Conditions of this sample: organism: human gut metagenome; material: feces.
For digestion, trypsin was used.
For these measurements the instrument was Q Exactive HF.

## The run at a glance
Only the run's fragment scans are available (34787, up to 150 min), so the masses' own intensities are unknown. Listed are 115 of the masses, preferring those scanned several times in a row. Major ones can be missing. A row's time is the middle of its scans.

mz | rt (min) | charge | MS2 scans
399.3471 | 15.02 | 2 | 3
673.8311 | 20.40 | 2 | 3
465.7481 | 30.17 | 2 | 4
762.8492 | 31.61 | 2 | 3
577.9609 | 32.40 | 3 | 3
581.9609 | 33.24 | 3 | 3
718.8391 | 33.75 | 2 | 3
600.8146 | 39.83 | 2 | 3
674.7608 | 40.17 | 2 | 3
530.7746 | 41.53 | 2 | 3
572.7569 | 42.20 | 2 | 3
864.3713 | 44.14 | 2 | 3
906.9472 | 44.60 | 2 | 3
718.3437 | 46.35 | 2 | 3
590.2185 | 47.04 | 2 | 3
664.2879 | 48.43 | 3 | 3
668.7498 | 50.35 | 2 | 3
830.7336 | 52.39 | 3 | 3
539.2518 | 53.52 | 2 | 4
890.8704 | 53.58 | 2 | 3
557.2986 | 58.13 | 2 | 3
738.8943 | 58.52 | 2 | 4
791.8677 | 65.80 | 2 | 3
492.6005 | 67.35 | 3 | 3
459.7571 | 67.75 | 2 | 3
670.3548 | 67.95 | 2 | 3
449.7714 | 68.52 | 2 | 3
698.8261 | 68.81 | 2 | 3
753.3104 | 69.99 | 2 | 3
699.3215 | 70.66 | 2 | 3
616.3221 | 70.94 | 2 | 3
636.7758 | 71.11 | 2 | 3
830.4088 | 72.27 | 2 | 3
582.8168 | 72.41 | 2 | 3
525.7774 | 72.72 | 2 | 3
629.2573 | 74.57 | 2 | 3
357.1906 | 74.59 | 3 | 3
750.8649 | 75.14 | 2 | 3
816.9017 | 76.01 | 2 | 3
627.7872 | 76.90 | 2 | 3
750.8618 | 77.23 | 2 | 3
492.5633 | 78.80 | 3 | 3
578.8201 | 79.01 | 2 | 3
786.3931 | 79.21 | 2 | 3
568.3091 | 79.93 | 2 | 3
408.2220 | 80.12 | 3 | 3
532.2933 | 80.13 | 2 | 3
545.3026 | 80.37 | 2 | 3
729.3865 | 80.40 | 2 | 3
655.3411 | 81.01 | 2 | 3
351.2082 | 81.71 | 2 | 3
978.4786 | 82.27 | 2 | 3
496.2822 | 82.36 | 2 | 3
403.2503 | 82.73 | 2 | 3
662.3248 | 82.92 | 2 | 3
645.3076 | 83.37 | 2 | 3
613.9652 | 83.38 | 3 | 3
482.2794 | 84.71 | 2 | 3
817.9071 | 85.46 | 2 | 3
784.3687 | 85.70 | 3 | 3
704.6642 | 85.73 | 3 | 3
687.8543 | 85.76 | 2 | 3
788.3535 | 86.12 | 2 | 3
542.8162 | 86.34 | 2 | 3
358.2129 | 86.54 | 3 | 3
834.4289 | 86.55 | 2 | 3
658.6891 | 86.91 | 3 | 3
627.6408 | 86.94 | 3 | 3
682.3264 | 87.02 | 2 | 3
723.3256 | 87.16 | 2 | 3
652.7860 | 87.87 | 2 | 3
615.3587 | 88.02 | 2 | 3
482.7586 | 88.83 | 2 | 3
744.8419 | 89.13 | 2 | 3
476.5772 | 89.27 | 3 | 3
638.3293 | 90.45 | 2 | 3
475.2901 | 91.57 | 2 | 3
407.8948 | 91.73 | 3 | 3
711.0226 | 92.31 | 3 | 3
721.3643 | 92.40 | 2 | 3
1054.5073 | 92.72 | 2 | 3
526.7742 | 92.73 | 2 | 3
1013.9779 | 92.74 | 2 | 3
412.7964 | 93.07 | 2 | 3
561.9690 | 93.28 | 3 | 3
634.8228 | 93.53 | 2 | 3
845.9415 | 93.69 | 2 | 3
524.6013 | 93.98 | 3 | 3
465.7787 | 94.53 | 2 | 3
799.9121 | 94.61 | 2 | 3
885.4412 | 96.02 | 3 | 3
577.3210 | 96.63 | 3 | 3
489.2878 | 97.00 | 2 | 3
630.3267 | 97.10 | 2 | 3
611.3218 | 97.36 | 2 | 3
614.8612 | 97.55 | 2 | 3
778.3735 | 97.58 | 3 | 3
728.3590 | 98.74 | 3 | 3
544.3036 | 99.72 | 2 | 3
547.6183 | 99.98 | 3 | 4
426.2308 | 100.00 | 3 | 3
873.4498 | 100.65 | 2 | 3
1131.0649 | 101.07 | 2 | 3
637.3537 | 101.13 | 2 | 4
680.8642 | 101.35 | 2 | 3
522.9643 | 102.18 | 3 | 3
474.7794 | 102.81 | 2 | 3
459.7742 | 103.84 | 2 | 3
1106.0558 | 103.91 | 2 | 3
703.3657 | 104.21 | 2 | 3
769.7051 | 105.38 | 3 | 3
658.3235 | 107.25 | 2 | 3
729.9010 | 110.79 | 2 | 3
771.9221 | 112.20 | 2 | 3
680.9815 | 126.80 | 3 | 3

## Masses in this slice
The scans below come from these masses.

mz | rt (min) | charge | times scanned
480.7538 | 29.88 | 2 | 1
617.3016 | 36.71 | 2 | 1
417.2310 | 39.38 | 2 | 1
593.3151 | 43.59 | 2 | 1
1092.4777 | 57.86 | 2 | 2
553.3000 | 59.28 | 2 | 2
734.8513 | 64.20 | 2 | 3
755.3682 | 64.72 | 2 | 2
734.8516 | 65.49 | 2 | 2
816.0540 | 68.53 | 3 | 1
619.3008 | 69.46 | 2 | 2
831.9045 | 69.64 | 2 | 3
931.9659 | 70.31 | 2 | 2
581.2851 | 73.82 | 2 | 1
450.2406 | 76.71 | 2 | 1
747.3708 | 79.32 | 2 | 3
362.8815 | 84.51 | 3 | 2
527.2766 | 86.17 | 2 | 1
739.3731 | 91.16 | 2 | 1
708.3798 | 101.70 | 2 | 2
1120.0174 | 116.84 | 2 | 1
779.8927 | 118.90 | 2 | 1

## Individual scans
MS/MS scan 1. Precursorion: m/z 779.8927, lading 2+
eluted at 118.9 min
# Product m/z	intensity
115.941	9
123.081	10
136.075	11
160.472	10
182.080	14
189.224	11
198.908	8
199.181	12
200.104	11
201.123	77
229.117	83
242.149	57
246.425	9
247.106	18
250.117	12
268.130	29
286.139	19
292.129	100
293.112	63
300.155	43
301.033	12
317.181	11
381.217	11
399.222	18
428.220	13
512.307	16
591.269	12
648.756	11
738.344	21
Proposed sequence: DLAQYFPSTILQY (99%)
Peak assignments: imm. Y 136.075, y1 182.080, int. AQ 200.104, a2 201.123, b2 229.117, int. LQ 242.149, int. PST-H2O 268.130, int. PST 286.139, y2-H2O 292.129, y2-NH3 293.112, b3 300.155, int. PSTI 399.222, int. PSTIL 512.307, b5 591.269, b6 738.344

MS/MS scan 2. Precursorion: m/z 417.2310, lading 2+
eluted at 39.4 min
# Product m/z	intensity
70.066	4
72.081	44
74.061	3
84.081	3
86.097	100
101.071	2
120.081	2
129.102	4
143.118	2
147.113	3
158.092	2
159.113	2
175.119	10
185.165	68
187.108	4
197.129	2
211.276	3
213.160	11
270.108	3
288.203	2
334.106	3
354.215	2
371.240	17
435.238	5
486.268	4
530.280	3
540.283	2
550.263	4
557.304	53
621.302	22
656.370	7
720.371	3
Proposed sequence: LVADM[+15.9949]IR (98%)
Peak assignments: imm. V 72.081, imm. L/I 86.097, y1-NH3 158.092, y1 175.119, a2 185.165, b2 213.160, y2 288.203, int. ADM[+15.9949] 334.106, y3-CH4SO 371.240, y3 435.238, y4-CH4SO 486.268, y4 550.263, y5-CH4SO 557.304, y5 621.302, y6-CH4SO 656.370, y6 720.371

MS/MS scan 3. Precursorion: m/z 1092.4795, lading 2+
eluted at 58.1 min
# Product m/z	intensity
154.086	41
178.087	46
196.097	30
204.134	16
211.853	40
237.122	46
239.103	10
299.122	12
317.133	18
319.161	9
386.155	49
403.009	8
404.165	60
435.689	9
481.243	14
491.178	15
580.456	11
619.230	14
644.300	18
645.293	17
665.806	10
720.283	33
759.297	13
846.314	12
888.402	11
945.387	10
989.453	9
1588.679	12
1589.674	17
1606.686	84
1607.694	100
Proposed sequence: not identified

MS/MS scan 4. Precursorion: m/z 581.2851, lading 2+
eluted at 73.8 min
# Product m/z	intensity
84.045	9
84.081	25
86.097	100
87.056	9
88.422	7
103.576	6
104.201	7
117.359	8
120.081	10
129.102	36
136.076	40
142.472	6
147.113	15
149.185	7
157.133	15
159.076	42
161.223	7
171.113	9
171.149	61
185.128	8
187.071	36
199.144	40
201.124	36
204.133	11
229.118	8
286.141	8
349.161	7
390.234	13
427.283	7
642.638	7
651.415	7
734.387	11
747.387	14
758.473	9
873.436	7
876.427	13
Proposed sequence: DAVEDLESVGK (95%)
Peak assignments: imm. E-H2O 84.045, imm. K-NH3 84.081, imm. L/I 86.097, y1-H2O 129.102, y1 147.113, a2 159.076, b2 187.071, y2 204.133, b3 286.141, y4 390.234, y7 747.387, y8 876.427

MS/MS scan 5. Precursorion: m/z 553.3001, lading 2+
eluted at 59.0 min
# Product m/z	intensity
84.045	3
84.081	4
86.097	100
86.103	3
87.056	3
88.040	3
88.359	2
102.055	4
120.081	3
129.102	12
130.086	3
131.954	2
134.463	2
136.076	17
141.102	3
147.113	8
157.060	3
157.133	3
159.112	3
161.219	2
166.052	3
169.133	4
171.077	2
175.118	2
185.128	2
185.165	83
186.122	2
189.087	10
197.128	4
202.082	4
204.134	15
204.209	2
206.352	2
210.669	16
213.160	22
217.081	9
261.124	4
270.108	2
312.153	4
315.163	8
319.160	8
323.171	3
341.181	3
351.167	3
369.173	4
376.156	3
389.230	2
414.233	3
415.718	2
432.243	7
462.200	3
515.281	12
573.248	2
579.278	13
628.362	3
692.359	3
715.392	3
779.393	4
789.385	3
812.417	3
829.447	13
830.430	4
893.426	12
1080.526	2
Proposed sequence: LVNSIM[+15.9949]LDGK (99%)
Peak assignments: imm. K-NH3 84.081, imm. L/I 86.097, imm. N 87.056, imm. D 88.040, y1-H2O 129.102, y1-NH3 130.086, y1 147.113, a2 185.165, y2-H2O 186.122, int. NS 202.082, y2 204.134, b2 213.160, int. IM[+15.9949] 261.124, int. NSI 315.163, y3 319.160, int. M[+15.9949]LD 376.156, b4 414.233, y4 432.243, int. NSIM[+15.9949] 462.200, y5-CH4SO 515.281, y5 579.278, y6-CH4SO 628.362, y6 692.359, y7-CH4SO 715.392, y7 779.393, y8-CH4SO 829.447, y8 893.426

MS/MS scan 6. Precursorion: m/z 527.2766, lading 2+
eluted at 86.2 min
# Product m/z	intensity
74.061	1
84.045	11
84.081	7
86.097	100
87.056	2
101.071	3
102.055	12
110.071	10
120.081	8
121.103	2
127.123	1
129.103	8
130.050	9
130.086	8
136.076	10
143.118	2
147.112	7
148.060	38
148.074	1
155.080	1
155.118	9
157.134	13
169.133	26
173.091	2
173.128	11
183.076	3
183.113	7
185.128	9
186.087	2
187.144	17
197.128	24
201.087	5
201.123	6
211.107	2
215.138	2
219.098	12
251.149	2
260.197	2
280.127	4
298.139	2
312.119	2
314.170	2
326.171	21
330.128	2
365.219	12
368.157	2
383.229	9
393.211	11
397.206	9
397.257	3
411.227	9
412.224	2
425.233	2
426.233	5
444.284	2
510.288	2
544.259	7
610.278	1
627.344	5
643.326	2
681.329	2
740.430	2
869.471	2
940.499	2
Proposed sequence: [-17.0265]-QVSIVPVEAE (99%)
Peak assignments: a1 84.045, imm. L/I 86.097, imm. Q 101.071, imm. E 102.055, y1-H2O 130.050, y1 148.060, int. VP-CO 169.133, int. SI-CO 173.128, a2 183.113, int. VP 197.128, y2-H2O 201.087, int. SI 201.123, b2 211.107, y2 219.098, b3-H2O 280.127, b3 298.139, int. PVE 326.171, y3-H2O 330.128, a4 383.229, b4-H2O 393.211, int. PVEA 397.206, b4 411.227, b4 isotope 412.224, int. VPVE 425.233, b5 510.288, y5 544.259, y6 643.326

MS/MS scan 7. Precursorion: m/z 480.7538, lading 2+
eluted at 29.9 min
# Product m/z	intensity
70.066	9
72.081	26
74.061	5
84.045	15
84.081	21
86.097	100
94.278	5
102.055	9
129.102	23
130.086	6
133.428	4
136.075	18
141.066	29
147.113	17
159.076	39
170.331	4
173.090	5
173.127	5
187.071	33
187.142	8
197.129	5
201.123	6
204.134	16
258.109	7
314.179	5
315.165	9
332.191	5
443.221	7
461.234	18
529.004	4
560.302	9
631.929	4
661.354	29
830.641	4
Proposed sequence: GELTVEQGK (99%)
Peak assignments: imm. V 72.081, imm. T 74.061, imm. E-H2O 84.045, imm. K-NH3 84.081, imm. L/I 86.097, imm. E 102.055, y1-H2O 129.102, y1-NH3 130.086, y1 147.113, a2 159.076, int. TV-CO 173.127, b2 187.071, int. TV 201.123, y2 204.134, int. EQ 258.109, y3-H2O 314.179, y3-NH3 315.165, y3 332.191, y4-H2O 443.221, y4 461.234, y5 560.302, y6 661.354

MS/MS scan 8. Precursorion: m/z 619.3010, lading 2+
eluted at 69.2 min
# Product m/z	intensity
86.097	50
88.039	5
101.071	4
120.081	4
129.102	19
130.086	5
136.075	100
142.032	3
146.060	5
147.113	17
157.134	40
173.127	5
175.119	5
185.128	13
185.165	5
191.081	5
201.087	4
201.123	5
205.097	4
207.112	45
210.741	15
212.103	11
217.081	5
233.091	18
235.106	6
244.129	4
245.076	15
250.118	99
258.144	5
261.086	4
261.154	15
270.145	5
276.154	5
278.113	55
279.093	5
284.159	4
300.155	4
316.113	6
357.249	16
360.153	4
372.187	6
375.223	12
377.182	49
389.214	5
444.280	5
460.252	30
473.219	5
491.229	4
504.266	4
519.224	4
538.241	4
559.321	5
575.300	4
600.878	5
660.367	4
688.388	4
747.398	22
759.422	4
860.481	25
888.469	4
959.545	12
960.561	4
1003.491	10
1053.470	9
Proposed sequence: AYDEALAEVEK (99%)
Peak assignments: imm. L/I 86.097, imm. D 88.039, y1-H2O 129.102, y1-NH3 130.086, imm. Y 136.075, y1 147.113, a2 207.112, b2 235.106, y2-H2O 258.144, y2 276.154, int. AEV 300.155, int. DEA 316.113, y3 375.223, y4 504.266, y5 575.300, y6 688.388, y7 759.422, y8 888.469, y9 1003.491

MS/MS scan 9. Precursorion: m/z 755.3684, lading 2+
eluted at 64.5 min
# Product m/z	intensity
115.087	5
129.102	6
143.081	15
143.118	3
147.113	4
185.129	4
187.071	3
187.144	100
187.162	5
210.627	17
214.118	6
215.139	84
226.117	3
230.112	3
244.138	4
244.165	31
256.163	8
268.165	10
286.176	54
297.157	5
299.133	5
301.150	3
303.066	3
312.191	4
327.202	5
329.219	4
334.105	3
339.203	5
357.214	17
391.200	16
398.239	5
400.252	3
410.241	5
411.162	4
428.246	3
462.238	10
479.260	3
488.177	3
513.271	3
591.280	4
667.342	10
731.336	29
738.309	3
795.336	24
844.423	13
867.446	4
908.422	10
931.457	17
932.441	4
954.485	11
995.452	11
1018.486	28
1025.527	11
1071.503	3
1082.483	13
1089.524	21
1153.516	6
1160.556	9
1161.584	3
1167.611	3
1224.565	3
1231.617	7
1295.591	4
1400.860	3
Proposed sequence: TLAAASSLGM[+15.9949]EAM[+15.9949]PK (99%)
Peak assignments: int. AA-CO 115.087, y1-H2O 129.102, int. AA 143.081, y1 147.113, int. LA 185.129, a2 187.144, int. AAA 214.118, b2 215.139, int. AAS 230.112, y2 244.165, int. LAA 256.163, b3-H2O 268.165, b3 286.176, int. AAAS 301.150, y3-CH4SO 327.202, a4 329.219, int. GM[+15.9949]E 334.105, b4-H2O 339.203, b4 357.214, y3 391.200, y4-CH4SO 398.239, a5 400.252, b5-H2O 410.241, b5 428.246, y4 462.238, y5 591.280, y7-CH4SO 731.336, y6 738.309, y7 795.336, y8-CH4SO 844.423, y8 908.422, y9-CH4SO 931.457, y9 995.452, y10-CH4SO 1018.486, y10 1082.483, y11-CH4SO 1089.524, y11 1153.516, y12-CH4SO 1160.556, y12 1224.565, y13 1295.591

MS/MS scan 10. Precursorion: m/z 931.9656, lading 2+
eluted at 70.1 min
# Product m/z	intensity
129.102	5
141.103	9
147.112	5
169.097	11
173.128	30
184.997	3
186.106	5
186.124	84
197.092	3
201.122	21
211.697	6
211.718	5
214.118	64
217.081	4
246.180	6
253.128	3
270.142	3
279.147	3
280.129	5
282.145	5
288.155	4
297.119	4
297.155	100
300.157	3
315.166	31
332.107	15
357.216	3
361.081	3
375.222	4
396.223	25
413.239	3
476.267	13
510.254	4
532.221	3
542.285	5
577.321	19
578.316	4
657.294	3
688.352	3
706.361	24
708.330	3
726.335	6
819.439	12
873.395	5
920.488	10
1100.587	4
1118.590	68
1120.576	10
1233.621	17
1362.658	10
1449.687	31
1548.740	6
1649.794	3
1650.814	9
Proposed sequence: NVTVSEDPTTIETTEVK (99%)
Peak assignments: y1-H2O 129.102, y1 147.112, int. VT-CO 173.128, a2 186.124, b2-NH3 197.092, int. VT 201.122, b2 214.118, int. SE 217.081, y2 246.180, int. TVS-H2O 270.142, int. PTT-H2O 282.145, int. TVS 288.155, b3-H2O 297.155, int. PTT 300.157, b3 315.166, int. SED 332.107, y3-H2O 357.216, y3 375.222, b4-H2O 396.223, int. PTTI 413.239, y4 476.267, int. PTTIE 542.285, y5 577.321, y5 isotope 578.316, y6-H2O 688.352, y6 706.361, y7 819.439, y8 920.488, y10-H2O 1100.587, y10 1118.590, y11 1233.621, y12 1362.658, y13 1449.687, y14 1548.740, y15 1649.794

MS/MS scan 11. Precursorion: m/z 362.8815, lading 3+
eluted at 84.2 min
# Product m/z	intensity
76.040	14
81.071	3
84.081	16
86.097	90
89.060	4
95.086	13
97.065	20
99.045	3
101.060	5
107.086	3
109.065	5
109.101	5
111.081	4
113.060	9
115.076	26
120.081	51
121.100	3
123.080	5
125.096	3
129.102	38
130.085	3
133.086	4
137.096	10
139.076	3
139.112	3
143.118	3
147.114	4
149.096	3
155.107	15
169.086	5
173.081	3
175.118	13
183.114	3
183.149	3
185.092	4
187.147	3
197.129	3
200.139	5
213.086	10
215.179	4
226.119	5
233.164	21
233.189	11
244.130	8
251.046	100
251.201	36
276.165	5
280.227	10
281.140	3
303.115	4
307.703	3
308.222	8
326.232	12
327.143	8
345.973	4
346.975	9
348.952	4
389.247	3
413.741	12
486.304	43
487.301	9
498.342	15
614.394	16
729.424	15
Proposed sequence: IFPDKPITR (99%)
Peak assignments: imm. K-NH3 84.081, imm. L/I 86.097, imm. F 120.081, y1 175.118, a2 233.164, y2 276.165, y5(2+) 307.703, y3 389.247, y7(2+) 413.741, y4 486.304, y4 isotope 487.301, y5 614.394, y6 729.424

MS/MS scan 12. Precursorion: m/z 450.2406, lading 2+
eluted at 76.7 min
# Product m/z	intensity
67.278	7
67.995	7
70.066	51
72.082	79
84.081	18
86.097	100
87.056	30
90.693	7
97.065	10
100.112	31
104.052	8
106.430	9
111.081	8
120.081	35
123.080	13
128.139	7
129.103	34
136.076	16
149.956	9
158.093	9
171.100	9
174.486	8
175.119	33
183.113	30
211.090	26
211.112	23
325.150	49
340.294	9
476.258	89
Proposed sequence: none found

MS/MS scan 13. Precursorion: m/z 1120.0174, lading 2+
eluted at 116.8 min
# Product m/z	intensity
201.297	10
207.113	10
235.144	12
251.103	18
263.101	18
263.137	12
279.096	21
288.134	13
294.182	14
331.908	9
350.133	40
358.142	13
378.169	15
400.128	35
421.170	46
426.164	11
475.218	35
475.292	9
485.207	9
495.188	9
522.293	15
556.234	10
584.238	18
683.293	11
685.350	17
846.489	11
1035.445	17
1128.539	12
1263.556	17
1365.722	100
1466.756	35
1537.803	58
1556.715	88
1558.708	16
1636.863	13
Proposed sequence: ASFDYVPEMANSELYLDFK (90%)
Peak assignments: b3-H2O 288.134, y2 294.182, int. SFD 350.133, int. PEM 358.142, int. DYV 378.169, b4 421.170, int. FDY 426.164, int. DYVP 475.218, y4 522.293, a5 556.234, b5 584.238, b6 683.293, y5 685.350, y9 1128.539, y13 1556.715

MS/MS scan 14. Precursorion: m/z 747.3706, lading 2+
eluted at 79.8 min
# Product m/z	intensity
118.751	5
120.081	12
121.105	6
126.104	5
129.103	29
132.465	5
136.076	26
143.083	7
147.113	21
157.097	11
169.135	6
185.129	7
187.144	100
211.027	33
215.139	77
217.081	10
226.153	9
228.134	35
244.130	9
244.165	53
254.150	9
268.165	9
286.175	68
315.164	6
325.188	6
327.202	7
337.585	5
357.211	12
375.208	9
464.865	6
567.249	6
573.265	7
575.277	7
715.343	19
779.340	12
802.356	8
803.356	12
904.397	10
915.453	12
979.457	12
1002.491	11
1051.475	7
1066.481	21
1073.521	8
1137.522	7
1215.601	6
Compared with scan 9, this peptide measures about 16.00 Da lighter. Shared peaks include that scan's b2, b3, b4, y1 and y2. Moved by the same mass: scan 9's y3 to 375.208, y5 to 575.277, y7 to 779.340, y9 to 979.457, y10 to 1066.481.
Proposed sequence: TLAAASSLGM[+15.9949]EAMPK (95%)
Peak assignments: y1-H2O 129.103, int. AA 143.083, y1 147.113, int. LA 185.129, a2 187.144, b2 215.139, y2-H2O 226.153, y2 244.165, b3-H2O 268.165, b3 286.175, int. LAAA 327.202, b4 357.211, y3 375.208, y5 575.277, y7-CH4SO 715.343, y7 779.340, y9-CH4SO 915.453, y9 979.457, y10-CH4SO 1002.491, y10 1066.481, y11-CH4SO 1073.521, y11 1137.522, y13-CH4SO 1215.601

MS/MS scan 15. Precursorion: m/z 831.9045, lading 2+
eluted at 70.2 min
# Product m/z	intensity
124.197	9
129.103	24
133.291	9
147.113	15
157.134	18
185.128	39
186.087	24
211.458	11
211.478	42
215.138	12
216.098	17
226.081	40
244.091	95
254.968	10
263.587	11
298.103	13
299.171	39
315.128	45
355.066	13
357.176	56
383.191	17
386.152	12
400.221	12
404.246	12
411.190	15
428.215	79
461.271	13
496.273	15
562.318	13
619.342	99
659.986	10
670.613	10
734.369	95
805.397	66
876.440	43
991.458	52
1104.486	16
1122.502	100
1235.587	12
Proposed sequence: LANEIMDAAN[+0.9840]GTGSAVK (99%)
Peak assignments: y1-H2O 129.103, y1 147.113, a2 157.134, b2 185.128, int. AN 186.087, int. GTG 216.098, int. NE-H2O 226.081, int. NE 244.091, b3 299.171, int. ANE 315.128, int. NEI 357.176, a4 400.221, y4 404.246, b4-NH3 411.190, b4 428.215, y5 461.271, y6 562.318, y7 619.342, y8 734.369, y9 805.397, y10 876.440, y11 991.458, y12-H2O 1104.486, y12 1122.502, y13 1235.587

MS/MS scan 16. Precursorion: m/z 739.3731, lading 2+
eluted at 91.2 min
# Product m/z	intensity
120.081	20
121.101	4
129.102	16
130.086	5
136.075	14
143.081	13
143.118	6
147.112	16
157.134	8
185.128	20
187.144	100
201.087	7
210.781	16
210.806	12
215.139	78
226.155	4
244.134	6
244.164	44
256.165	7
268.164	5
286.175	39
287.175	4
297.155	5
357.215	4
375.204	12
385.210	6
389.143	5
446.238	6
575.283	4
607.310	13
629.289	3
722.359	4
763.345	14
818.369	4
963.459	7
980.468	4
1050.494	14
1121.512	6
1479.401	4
Against scan 14, this peptide measures about 15.99 Da lighter. Shared peaks include scan 14's b2, b3, b4, y1, y2, y3 and y5. Moved by the same mass: scan 14's y7 to 763.345, y9 to 963.459, y10 to 1050.494.
Proposed sequence: TLAAASSLGMEAMPK (99%)
Peak assignments: y1-H2O 129.102, y1-NH3 130.086, int. AA 143.081, y1 147.112, int. LA-CO 157.134, int. LA 185.128, a2 187.144, int. EA 201.087, b2 215.139, y2-H2O 226.155, y2 244.164, int. LAA 256.165, b3-H2O 268.164, b3 286.175, b3 isotope 287.175, b4 357.215, y3 375.204, int. GMEA 389.143, y4 446.238, y5 575.283, y7 763.345, y9 963.459, y10 1050.494

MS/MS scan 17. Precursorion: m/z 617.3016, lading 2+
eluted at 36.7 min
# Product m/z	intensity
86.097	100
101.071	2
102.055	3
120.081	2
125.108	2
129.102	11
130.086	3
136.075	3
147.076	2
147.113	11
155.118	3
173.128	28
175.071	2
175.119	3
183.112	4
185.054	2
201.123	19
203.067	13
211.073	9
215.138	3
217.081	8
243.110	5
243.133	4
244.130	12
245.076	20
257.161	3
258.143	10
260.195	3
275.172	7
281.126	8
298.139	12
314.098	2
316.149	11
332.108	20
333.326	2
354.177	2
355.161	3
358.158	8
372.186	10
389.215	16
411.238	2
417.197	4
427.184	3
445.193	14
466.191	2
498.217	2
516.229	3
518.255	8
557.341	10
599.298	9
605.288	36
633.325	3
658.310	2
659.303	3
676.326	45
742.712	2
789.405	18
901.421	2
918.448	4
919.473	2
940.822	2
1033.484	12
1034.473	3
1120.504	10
Proposed sequence: LSDELASENQK (99%)
Peak assignments: imm. L/I 86.097, imm. Q 101.071, imm. E 102.055, y1-H2O 129.102, y1-NH3 130.086, y1 147.113, a2 173.128, int. SD-CO 175.071, b2-H2O 183.112, int. SD-H2O 185.054, b2 201.123, int. SD 203.067, int. EL-CO 215.138, int. SE 217.081, int. NQ 243.110, int. EL 243.133, int. DE 245.076, y2-H2O 257.161, y2-NH3 258.143, y2 275.172, b3-H2O 298.139, int. SDE-H2O 314.098, b3 316.149, int. SDE 332.108, int. DEL 358.158, y3-NH3 372.186, y3 389.215, a4 417.197, b4-H2O 427.184, b4 445.193, y4 518.255, y5 605.288, y6-H2O 658.310, y6-NH3 659.303, y6 676.326, y7 789.405, y8-NH3 901.421, y8 918.448, y9 1033.484, y9 isotope 1034.473, y10 1120.504

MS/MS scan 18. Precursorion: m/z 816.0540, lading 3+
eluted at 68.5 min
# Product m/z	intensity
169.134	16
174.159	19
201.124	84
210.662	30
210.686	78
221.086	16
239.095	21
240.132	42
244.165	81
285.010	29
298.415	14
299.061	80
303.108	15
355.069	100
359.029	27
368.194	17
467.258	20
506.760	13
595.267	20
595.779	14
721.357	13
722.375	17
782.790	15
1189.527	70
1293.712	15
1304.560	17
Proposed sequence: no reliable match

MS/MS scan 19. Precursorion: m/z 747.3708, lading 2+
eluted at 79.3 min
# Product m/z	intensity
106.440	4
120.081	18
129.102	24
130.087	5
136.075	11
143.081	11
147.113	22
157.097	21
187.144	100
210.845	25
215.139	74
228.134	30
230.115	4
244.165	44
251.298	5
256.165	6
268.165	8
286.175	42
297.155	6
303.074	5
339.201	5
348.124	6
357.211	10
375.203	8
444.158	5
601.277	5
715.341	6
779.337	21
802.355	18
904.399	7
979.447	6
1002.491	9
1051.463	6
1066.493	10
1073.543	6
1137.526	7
The same precursor as scan 14. The peaks in common include that scan's b4, y1, y2, y3, y7, y9, y10 and y11.
Proposed sequence: TLAAASSLGM[+15.9949]EAMPK (95%)
Peak assignments: y1-H2O 129.102, y1-NH3 130.087, int. AA 143.081, y1 147.113, a2 187.144, b2 215.139, int. AAS 230.115, y2 244.165, int. LAA 256.165, b3-H2O 268.165, b3 286.175, b4-H2O 339.201, int. M[+15.9949]EA 348.124, b4 357.211, y3 375.203, y7-CH4SO 715.341, y7 779.337, y9 979.447, y10-CH4SO 1002.491, y10 1066.493, y11 1137.526

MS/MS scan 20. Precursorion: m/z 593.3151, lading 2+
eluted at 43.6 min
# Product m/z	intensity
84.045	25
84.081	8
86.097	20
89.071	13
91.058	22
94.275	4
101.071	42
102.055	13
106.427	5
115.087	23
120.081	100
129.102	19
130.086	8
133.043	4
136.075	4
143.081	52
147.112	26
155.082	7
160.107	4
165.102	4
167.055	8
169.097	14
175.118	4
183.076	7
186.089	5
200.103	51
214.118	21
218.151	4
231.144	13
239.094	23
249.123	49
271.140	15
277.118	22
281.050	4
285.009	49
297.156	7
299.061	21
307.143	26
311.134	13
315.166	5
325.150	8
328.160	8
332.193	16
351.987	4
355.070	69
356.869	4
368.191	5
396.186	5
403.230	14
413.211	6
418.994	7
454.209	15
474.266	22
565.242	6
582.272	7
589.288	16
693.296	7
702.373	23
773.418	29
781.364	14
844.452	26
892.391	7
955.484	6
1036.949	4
Proposed sequence: AAAQAALDAANAK (99%)
Peak assignments: imm. Q-NH3 84.045, imm. K-NH3 84.081, imm. L/I 86.097, imm. Q 101.071, a2 115.087, y1-H2O 129.102, y1-NH3 130.086, b2 143.081, y1 147.112, b3 214.118, y2 218.151, int. AAQ 271.140, y3-NH3 315.166, b4-NH3 325.150, int. AANA 328.160, y3 332.193, b5-NH3 396.186, y4 403.230, b5 413.211, y5 474.266, y6 589.288, y7 702.373, y8 773.418, y9 844.452, y10-NH3 955.484

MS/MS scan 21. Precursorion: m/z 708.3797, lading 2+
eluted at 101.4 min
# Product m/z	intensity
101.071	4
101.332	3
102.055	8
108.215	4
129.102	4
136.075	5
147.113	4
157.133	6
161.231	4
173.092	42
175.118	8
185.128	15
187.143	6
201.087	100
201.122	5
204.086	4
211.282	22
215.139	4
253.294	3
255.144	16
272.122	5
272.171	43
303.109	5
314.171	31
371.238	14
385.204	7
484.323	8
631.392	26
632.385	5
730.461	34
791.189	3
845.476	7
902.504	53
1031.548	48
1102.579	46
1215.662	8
Proposed sequence: unidentified

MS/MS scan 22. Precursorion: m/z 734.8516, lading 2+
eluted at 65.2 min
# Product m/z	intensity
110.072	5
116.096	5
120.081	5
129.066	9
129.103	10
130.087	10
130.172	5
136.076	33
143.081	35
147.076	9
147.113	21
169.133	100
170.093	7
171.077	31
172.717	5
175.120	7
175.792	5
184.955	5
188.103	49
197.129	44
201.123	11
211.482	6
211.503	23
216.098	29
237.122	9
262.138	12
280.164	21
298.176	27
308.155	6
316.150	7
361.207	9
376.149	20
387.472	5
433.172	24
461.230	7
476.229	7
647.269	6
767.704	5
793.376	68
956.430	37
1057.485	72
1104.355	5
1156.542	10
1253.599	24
Proposed sequence: NTPVTYGPYDVDK (99%)
Peak assignments: y1-H2O 129.103, y1-NH3 130.087, imm. Y 136.076, y1 147.113, int. PV-CO 169.133, a2 188.103, int. PV 197.129, int. VT 201.123, b2 216.098, y2 262.138, int. TPV-H2O 280.164, int. TPV 298.176, y3 361.207, int. PYD 376.149, int. GPYD 433.172, y4 476.229, y7 793.376, y8 956.430, y9 1057.485, y10 1156.542, y11 1253.599

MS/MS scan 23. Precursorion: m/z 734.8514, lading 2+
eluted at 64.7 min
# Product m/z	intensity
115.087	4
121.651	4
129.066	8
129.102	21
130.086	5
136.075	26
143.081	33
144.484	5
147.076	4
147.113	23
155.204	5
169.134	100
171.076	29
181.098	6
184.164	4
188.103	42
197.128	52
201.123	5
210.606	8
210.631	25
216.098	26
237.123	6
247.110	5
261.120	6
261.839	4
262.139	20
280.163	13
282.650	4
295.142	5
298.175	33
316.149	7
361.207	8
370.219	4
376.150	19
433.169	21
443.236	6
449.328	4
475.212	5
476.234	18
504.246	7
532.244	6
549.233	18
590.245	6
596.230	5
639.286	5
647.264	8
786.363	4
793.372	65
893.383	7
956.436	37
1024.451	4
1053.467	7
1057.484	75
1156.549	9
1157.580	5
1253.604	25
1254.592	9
The same precursor as scan 22. The peaks in common include scan 22's y2, y3, y4, y7, y8, y9, y10 and y11.
Proposed sequence: NTPVTYGPYDVDK (99%)
Peak assignments: y1-H2O 129.102, y1-NH3 130.086, imm. Y 136.075, y1 147.113, int. PV-CO 169.134, a2 188.103, int. PV 197.128, int. VT 201.123, b2 216.098, int. PY 261.120, y2 262.139, int. TPV-H2O 280.163, b3-H2O 295.142, int. TPV 298.175, y3 361.207, int. PYD 376.150, int. GPYD 433.169, int. PYDV 475.212, y4 476.234, int. PYDVD 590.245, y7 793.372, y8 956.436, y9 1057.484, y10 1156.549, y11 1253.604, y11 isotope 1254.592

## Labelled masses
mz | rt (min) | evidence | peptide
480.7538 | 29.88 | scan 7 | GELTVEQGK
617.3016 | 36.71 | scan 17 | LSDELASENQK
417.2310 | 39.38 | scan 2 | LVADM[+15.9949]IR
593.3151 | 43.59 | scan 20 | AAAQAALDAANAK
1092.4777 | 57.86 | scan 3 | not assigned
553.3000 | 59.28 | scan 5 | LVNSIM[+15.9949]LDGK
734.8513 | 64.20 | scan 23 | NTPVTYGPYDVDK
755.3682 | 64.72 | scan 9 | TLAAASSLGM[+15.9949]EAM[+15.9949]PK
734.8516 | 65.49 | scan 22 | NTPVTYGPYDVDK
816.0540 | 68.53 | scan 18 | not assigned
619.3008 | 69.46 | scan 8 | AYDEALAEVEK
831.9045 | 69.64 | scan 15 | LANEIMDAAN[+0.9840]GTGSAVK
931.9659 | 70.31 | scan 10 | NVTVSEDPTTIETTEVK
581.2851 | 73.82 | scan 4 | DAVEDLESVGK
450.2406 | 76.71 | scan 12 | not assigned
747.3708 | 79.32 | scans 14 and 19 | TLAAASSLGM[+15.9949]EAMPK
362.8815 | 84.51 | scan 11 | IFPDKPITR
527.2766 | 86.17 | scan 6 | [-17.0265]-QVSIVPVEAE
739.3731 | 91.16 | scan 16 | TLAAASSLGMEAMPK
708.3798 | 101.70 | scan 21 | not assigned
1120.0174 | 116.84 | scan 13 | ASFDYVPEMANSELYLDFK
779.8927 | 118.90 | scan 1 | DLAQYFPSTILQY